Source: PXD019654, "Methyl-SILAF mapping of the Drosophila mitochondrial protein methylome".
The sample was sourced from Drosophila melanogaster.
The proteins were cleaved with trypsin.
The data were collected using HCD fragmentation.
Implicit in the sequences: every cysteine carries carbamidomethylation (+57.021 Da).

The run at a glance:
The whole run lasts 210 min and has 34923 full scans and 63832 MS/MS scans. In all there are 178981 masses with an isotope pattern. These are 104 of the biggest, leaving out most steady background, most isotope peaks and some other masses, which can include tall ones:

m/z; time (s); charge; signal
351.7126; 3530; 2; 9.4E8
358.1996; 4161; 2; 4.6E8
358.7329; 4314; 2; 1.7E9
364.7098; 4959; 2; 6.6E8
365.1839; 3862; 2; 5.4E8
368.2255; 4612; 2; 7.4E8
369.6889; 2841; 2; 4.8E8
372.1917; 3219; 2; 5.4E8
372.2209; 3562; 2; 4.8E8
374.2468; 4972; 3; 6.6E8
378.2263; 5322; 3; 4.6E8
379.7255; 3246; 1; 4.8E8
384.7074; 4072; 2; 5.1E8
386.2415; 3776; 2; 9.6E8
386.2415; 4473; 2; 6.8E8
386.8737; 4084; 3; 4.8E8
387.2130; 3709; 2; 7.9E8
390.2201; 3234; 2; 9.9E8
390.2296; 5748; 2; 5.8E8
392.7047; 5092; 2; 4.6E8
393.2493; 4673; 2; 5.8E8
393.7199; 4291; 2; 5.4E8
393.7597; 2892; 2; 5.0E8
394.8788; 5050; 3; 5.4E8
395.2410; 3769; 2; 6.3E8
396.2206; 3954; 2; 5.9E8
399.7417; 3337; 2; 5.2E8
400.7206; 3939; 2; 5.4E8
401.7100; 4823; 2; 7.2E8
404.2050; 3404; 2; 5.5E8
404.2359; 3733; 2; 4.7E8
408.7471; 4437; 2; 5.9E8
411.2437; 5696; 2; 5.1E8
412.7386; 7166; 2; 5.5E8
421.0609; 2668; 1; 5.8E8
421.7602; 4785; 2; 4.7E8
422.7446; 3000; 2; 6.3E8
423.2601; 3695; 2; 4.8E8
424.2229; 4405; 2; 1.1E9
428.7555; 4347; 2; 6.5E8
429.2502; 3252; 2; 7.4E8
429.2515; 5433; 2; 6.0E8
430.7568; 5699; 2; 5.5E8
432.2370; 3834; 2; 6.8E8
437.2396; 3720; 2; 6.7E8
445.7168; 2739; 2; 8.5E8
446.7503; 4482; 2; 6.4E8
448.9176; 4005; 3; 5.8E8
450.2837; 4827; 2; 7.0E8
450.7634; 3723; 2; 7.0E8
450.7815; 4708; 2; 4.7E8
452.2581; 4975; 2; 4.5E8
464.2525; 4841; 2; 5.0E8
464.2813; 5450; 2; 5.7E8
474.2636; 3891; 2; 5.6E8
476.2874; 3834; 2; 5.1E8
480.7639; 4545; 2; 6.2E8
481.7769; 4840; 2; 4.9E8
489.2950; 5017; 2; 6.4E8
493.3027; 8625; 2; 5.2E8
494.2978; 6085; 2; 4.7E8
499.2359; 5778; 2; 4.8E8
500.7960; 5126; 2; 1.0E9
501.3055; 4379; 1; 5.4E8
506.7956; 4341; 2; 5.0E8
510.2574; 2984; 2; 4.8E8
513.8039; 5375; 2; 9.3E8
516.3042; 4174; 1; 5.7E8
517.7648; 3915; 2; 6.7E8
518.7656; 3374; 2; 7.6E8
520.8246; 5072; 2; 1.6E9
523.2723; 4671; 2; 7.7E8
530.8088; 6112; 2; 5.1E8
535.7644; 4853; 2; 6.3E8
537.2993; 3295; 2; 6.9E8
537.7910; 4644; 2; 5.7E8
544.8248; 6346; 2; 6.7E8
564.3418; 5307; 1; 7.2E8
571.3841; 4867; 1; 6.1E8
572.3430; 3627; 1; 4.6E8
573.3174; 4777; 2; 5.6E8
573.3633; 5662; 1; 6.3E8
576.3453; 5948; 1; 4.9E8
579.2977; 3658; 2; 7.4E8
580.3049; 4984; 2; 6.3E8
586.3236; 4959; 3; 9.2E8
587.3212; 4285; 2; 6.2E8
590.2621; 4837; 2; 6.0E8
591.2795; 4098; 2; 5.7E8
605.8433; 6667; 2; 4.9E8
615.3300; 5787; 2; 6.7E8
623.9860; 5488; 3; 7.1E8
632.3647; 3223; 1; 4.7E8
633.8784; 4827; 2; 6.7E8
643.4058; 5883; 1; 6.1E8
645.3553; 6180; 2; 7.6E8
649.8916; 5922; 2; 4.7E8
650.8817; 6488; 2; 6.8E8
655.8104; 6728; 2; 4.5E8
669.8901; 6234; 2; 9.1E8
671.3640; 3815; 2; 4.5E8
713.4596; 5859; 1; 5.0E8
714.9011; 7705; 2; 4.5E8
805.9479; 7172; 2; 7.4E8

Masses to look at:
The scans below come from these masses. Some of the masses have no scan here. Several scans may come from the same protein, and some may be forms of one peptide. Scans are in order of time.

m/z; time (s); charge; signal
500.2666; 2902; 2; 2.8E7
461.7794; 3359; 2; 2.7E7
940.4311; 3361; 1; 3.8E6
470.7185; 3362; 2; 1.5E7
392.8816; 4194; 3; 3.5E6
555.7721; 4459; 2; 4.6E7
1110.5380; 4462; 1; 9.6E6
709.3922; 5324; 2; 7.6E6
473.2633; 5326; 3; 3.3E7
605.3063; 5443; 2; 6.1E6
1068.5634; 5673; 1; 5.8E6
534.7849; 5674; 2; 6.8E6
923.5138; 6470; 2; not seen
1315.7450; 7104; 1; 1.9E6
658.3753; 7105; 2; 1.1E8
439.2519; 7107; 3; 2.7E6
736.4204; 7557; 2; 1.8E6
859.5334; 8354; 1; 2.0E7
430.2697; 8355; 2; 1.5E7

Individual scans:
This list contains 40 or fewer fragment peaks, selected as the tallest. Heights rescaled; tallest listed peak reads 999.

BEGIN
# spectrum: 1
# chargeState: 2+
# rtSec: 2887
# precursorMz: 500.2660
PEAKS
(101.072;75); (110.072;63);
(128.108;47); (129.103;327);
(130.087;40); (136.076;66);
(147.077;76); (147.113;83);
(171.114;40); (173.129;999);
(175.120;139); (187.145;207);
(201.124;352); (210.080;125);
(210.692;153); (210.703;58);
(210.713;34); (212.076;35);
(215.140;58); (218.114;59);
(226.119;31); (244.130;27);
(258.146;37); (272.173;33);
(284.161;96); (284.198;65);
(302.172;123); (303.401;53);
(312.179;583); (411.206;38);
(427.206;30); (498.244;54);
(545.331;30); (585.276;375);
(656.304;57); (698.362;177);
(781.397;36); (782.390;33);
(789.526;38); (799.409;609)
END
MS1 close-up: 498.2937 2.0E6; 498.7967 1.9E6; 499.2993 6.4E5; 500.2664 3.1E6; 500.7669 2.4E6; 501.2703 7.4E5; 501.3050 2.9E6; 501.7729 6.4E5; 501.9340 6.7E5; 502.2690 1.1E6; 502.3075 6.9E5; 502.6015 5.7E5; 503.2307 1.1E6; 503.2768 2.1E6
Peptide: TVTLSADHR
Confidence: very high, 99%
Could also be: none
Ions assigned:
y1: 175.120
y2: 312.179
y3: 427.206
y4: 498.244
y5: 585.276
y6: 698.362
y7: 799.409
b2: 201.124
b3: 302.172
y7-H2O: 781.397
y7-NH3: 782.390
b3-H2O: 284.161
a2: 173.129
internal-TL-CO: 187.145
internal-TL: 215.140
H immonium: 110.072

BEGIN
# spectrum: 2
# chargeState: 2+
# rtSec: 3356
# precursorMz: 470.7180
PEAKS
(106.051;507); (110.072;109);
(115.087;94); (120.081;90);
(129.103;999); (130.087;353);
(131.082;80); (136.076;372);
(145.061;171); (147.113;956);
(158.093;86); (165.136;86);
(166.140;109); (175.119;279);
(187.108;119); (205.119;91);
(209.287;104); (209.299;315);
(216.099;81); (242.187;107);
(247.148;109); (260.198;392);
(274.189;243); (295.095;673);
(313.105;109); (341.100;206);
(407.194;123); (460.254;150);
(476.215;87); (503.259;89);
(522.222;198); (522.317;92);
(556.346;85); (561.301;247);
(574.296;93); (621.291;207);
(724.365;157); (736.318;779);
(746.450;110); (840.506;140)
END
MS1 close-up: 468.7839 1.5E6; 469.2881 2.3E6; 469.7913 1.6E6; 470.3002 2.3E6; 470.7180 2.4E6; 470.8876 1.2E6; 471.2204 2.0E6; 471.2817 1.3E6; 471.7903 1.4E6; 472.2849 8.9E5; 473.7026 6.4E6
Peptide: KYDDVDVS
Confidence: very high, 99%
Could also be: none
Ions assigned:
y1: 106.051
y2: 205.119
b3: 407.194
b4: 522.222
b5: 621.291
b6: 736.318
y2-H2O: 187.108
Y immonium: 136.076

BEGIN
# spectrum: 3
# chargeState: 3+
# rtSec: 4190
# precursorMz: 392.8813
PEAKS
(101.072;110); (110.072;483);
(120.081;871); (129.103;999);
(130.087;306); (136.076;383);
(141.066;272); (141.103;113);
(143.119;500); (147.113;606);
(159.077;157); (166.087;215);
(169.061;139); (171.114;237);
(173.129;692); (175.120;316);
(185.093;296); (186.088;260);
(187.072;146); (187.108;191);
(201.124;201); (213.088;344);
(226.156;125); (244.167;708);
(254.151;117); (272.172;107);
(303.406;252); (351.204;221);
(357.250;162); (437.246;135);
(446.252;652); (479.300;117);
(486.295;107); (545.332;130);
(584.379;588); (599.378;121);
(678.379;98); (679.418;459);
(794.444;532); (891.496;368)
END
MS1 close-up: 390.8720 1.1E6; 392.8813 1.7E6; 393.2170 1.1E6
Peptide: VADPDSLKGFK
Confidence: very high, 99%
Could also be: none
Ions assigned:
y1: 147.113
y3: 351.204
y4: 479.300
y6: 679.418
y7: 794.444
y8: 891.496
y8 2+: 446.252
b2: 171.114
y1-H2O: 129.103
y1-NH3: 130.087
y8-H2O 2+: 437.246
a2: 143.119
F immonium: 120.081

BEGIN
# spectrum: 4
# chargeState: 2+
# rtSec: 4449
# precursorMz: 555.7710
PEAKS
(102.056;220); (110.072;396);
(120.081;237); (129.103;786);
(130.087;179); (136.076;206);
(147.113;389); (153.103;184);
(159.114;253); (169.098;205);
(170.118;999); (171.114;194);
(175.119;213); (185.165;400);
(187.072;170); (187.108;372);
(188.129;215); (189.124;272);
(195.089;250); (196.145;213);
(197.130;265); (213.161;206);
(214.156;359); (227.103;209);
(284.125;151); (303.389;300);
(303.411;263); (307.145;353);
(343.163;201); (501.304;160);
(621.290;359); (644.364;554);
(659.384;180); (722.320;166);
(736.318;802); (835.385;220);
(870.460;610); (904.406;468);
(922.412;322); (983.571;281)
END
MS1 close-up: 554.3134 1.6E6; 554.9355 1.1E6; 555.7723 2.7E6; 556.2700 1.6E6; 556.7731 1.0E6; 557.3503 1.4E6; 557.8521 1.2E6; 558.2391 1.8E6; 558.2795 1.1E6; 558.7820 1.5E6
Peptide: KYDDVDVSVA
Confidence: high, 85%
Could also be: none
Ions assigned:
y2: 189.124
b5: 621.290
b6: 736.318
b7: 835.385
b8: 922.412
y2-H2O: 171.114
b8-H2O: 904.406
Y immonium: 136.076

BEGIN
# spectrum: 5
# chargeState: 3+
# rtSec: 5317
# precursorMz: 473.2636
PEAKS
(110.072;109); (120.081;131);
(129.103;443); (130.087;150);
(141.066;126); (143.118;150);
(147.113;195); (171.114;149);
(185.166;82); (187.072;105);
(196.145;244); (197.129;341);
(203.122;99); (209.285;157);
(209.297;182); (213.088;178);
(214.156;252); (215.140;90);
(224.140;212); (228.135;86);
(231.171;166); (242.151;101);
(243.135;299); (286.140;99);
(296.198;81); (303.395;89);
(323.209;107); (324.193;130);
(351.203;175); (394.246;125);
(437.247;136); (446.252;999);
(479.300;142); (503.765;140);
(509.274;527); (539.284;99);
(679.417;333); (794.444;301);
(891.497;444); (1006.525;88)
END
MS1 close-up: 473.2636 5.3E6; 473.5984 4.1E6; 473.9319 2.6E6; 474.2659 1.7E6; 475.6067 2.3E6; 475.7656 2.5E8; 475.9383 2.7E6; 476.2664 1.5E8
Compared with scan 3, this peptide measures about 241.15 Da heavier. Recurring here: scan 3's y1, y3, y4, y6, y7, y8 and y8 2+.
Peptide: QLVADPDSLKGFK
Confidence: very high, 99%
Could also be: none
Ions assigned:
y1: 147.113
y3: 351.203
y4: 479.300
y6: 679.417
y7: 794.444
y8: 891.497
y8 2+: 446.252
y9: 1006.525
y9 2+: 503.765
y10 2+: 539.284
b2: 242.151
y1-H2O: 129.103
y1-NH3: 130.087
y8-H2O 2+: 437.247
b2-H2O: 224.140
b3-H2O: 323.209
b3-NH3: 324.193
b4-H2O: 394.246
b5-H2O: 509.274
a2: 214.156
internal-VA-CO: 143.118
internal-VA: 171.114
internal-AD: 187.072
internal-DP: 213.088
internal-VAD: 286.140
F immonium: 120.081

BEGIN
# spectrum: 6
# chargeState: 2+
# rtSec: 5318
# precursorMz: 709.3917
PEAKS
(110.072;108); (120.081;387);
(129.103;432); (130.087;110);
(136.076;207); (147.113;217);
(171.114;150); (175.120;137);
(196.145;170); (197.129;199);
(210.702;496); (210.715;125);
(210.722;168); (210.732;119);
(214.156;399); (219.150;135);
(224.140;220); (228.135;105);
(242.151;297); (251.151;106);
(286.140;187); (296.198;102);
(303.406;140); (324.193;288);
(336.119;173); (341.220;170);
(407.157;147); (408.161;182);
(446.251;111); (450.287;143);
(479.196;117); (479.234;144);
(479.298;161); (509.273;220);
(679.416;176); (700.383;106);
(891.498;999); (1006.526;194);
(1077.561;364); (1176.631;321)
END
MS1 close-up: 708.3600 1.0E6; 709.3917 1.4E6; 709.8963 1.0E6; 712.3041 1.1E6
Same neutral mass as scan 5, at another charge and at about the same time. Recurring here: that scan's b2, y1, y4, y6, y8, y8 2+ and y9.
Peptide: QLVADPDSLKGFK
Confidence: very high, 99%
Could also be: none
Ions assigned:
y1: 147.113
y4: 479.298
y6: 679.416
y8: 891.498
y8 2+: 446.251
y9: 1006.526
y10: 1077.561
y11: 1176.631
b2: 242.151
b3: 341.220
y1-H2O: 129.103
y1-NH3: 130.087
b2-H2O: 224.140
b3-NH3: 324.193
b5-H2O: 509.273
a2: 214.156
precursor-H2O 2+: 700.383
internal-VA: 171.114
internal-VAD: 286.140
F immonium: 120.081

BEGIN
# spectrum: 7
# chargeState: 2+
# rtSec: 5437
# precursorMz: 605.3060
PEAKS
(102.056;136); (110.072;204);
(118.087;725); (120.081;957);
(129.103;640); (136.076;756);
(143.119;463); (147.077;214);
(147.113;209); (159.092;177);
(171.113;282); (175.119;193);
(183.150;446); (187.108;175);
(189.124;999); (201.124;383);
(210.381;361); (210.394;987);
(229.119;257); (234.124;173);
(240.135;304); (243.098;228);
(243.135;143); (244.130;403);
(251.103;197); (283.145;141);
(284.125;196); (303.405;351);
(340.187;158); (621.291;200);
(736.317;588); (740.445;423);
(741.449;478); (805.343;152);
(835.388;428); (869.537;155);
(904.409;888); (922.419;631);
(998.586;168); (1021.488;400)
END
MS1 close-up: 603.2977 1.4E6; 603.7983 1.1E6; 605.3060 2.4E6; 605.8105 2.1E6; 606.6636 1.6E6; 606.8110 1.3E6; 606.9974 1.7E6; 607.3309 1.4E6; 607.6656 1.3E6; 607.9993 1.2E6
Against scan 4, the neutral mass is about 99.07 Da heavier. Recurring here: scan 4's b5, b6, b7 and b8.
Peptide: KYDDVDVSVAV
Confidence: very high, 99%
Could also be: none
Ions assigned:
y1: 118.087
y2: 189.124
b5: 621.291
b6: 736.317
b7: 835.388
b8: 922.419
b9: 1021.488
y2-H2O: 171.113
b8-H2O: 904.409
Y immonium: 136.076

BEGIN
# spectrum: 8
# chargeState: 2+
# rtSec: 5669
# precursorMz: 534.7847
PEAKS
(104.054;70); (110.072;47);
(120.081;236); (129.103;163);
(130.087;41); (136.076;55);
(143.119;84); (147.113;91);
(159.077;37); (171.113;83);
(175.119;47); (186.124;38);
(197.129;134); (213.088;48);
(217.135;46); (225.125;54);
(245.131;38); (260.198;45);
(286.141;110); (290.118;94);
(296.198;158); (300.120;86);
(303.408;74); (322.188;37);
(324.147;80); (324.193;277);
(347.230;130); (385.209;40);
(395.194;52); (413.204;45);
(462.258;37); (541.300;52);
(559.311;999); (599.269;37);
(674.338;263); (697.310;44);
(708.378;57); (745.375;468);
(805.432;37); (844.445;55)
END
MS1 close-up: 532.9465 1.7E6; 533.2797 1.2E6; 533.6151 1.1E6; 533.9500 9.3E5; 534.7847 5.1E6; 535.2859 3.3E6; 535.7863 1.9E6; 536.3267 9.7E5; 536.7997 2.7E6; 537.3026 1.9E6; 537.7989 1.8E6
Peptide: (pyro)-QLVADPDSLK
Confidence: very high, 99%
Could also be: none
Ions assigned:
y1: 147.113
y2: 260.198
y3: 347.230
y4: 462.258
y5: 559.311
y6: 674.338
y7: 745.375
y8: 844.445
b2: 225.125
b3: 324.193
y1-H2O: 129.103
y1-NH3: 130.087
y5-H2O: 541.300
a2: 197.129
a3: 296.198
internal-VA-CO: 143.119
internal-VA: 171.113
internal-DP: 213.088
internal-VAD: 286.141
internal-PDS: 300.120
internal-PDSL: 413.204

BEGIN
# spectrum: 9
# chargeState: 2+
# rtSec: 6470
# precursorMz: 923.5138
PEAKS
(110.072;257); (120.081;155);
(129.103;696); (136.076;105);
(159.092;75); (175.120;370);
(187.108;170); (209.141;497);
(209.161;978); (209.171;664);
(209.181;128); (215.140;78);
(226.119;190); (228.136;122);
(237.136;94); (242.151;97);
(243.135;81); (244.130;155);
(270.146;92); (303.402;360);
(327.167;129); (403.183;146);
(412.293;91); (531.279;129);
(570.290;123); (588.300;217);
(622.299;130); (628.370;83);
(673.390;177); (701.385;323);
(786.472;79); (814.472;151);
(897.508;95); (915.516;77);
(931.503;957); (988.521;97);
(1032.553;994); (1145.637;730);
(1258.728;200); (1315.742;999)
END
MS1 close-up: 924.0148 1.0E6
Peptide: VSTDKGLITPIVFNADR
Confidence: very high, 99%
Could also be: none
Ions assigned:
y1: 175.120
y5: 622.299
y8: 931.503
y9: 1032.553
y10: 1145.637
y11: 1258.728
y12: 1315.742
b2: 187.108
b4: 403.183
b5: 531.279
b6: 588.300
b7: 701.385
b8: 814.472
b9: 915.516
b3-H2O: 270.146
b6-H2O: 570.290
b9-H2O: 897.508
a7: 673.390
a8: 786.472
internal-IT: 215.140
internal-DK: 244.130
internal-KGLI: 412.293
F immonium: 120.081

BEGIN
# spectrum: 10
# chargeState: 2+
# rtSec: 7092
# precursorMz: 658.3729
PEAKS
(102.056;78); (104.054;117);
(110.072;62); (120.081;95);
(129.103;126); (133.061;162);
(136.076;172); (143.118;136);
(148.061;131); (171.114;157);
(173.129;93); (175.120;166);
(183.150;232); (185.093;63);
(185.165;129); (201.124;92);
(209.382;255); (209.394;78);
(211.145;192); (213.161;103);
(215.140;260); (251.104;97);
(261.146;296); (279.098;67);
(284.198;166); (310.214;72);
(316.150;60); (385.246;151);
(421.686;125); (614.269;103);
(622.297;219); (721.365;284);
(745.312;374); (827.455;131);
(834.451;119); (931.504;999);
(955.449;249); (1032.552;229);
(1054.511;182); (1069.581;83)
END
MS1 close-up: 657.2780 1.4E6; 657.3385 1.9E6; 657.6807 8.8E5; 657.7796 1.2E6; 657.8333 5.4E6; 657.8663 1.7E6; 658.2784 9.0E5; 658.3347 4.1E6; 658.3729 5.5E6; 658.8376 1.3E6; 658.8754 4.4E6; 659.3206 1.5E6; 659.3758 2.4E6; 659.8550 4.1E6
Against scan 9, this peptide measures about 530.28 Da lighter. The peaks in common include scan 9's y1, y5, y8 and y9. Shifted by that mass: scan 9's b8 to 284.198 (b3 here).
Peptide: GLITPIVFNADR
Confidence: very high, 99%
Could also be: none
Ions assigned:
y1: 175.120
y5: 622.297
y6: 721.365
y7: 834.451
y8: 931.504
y9: 1032.552
b2: 171.114
b3: 284.198
b4: 385.246
a2: 143.118
internal-PIV: 310.214
F immonium: 120.081

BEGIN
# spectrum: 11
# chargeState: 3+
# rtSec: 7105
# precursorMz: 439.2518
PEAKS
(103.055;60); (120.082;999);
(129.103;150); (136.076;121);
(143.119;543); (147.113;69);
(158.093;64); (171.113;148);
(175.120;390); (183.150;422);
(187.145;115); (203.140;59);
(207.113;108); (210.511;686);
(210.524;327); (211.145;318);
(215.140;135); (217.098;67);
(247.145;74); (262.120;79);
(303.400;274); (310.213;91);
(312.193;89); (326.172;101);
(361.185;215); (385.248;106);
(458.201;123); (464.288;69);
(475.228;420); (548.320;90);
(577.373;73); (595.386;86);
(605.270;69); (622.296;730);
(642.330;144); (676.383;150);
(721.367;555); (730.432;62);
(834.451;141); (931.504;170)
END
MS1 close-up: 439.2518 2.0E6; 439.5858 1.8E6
The same neutral mass as scan 10, in a different charge state and at about the same time. The peaks in common include scan 10's b2, b4, y1, y5, y6, y7 and y8.
Peptide: GLITPIVFNADR
Confidence: very high, 99%
Could also be: none
Ions assigned:
y1: 175.120
y3: 361.185
y4: 475.228
y5: 622.296
y6: 721.367
y7: 834.451
y8: 931.504
b2: 171.113
b4: 385.248
b6: 595.386
y1-NH3: 158.093
y4-NH3: 458.201
y5-NH3: 605.270
b5-H2O: 464.288
b6-H2O: 577.373
a2: 143.119
internal-PI-CO: 183.150
internal-IT-CO: 187.145
internal-PI: 211.145
internal-IT: 215.140
internal-VF: 247.145
internal-FN: 262.120
internal-PIV: 310.213
internal-ITP: 312.193
F immonium: 120.082

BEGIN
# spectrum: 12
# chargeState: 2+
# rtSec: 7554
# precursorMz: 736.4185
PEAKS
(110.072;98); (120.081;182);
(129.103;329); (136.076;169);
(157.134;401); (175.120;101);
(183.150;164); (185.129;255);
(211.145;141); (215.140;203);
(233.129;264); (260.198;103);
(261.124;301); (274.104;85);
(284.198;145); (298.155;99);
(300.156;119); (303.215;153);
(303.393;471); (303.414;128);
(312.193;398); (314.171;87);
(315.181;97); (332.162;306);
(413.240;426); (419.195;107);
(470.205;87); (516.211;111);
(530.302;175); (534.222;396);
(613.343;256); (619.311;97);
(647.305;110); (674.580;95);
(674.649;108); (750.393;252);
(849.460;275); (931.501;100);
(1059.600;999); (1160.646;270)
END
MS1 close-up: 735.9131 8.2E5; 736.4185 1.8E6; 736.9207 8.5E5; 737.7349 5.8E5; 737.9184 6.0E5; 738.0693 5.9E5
Peptide: (fo)-GLITPIVFNADRK
Confidence: low, 40%
Could also be: none
Ions assigned:
y2: 303.215
y6: 750.393
y7: 849.460
y9: 1059.600
y9 2+: 530.302
y10: 1160.646
b3: 312.193
b4: 413.240
y1-H2O: 129.103
a3: 284.198
F immonium: 120.081

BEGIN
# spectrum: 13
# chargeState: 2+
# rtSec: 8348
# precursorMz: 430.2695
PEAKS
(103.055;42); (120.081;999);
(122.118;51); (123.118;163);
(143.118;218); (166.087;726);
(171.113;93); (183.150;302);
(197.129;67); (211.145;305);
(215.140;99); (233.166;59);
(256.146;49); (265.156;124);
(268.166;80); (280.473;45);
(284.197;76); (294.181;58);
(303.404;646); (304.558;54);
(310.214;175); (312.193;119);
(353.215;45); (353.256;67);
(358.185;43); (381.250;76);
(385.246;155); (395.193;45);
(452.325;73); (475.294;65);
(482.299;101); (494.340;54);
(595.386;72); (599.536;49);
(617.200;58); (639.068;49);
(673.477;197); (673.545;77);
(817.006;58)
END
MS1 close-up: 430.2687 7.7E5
Relative to scan 10, this peptide measures about 456.21 Da lighter. Shared peaks include scan 10's b2, b3 and b4. Moved by the same mass: that scan's y5 to 166.087 (y1 here), y6 to 265.156 (y2 here), y8 to 475.294 (y4 here).
Peptide: GLITPIVF
Confidence: very high, 99%
Could also be: none
Ions assigned:
y1: 166.087
y2: 265.156
y4: 475.294
b2: 171.113
b3: 284.197
b4: 385.246
b5: 482.299
b6: 595.386
a2: 143.118
internal-PI-CO: 183.150
internal-IT-H2O: 197.129
internal-PI: 211.145
internal-IT: 215.140
internal-ITP-H2O: 294.181
internal-PIV: 310.214
internal-ITP: 312.193
F immonium: 120.081

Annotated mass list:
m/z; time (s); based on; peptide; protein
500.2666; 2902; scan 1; TVTLSADHR; Dlat
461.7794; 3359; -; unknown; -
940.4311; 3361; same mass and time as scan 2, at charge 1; KYDDVDVS; Dlat
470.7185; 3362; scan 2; KYDDVDVS; Dlat
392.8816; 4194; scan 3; VADPDSLKGFK; Dlat
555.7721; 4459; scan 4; KYDDVDVSVA; Dlat
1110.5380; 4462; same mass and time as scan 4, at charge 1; KYDDVDVSVA; Dlat
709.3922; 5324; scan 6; QLVADPDSLKGFK; Dlat
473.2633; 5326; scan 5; QLVADPDSLKGFK; Dlat
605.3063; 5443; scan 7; KYDDVDVSVAV; Dlat
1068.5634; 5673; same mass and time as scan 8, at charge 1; (pyro)-QLVADPDSLK; Dlat
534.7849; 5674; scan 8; (pyro)-QLVADPDSLK; Dlat
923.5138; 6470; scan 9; VSTDKGLITPIVFNADR; Dlat
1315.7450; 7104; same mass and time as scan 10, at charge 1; GLITPIVFNADR; Dlat
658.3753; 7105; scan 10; GLITPIVFNADR; Dlat
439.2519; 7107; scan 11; GLITPIVFNADR; Dlat
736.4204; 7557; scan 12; (fo)-GLITPIVFNADRK (only a guess); Dlat, if the peptide is right
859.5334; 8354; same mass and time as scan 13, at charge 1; GLITPIVF; Dlat
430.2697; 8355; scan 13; GLITPIVF; Dlat

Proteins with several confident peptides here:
- Scans 1, 2, 3, 4, 5, 6, 7, 8, 9, 10, 11 and 13: 10 peptides of dihydrolipoyllysine-residue acetyltransferase (Dlat, Q9VM14). These scans cover residues 369-395, 460-472 and 478-486 of its 512 residues. Scan 12 may belong here too.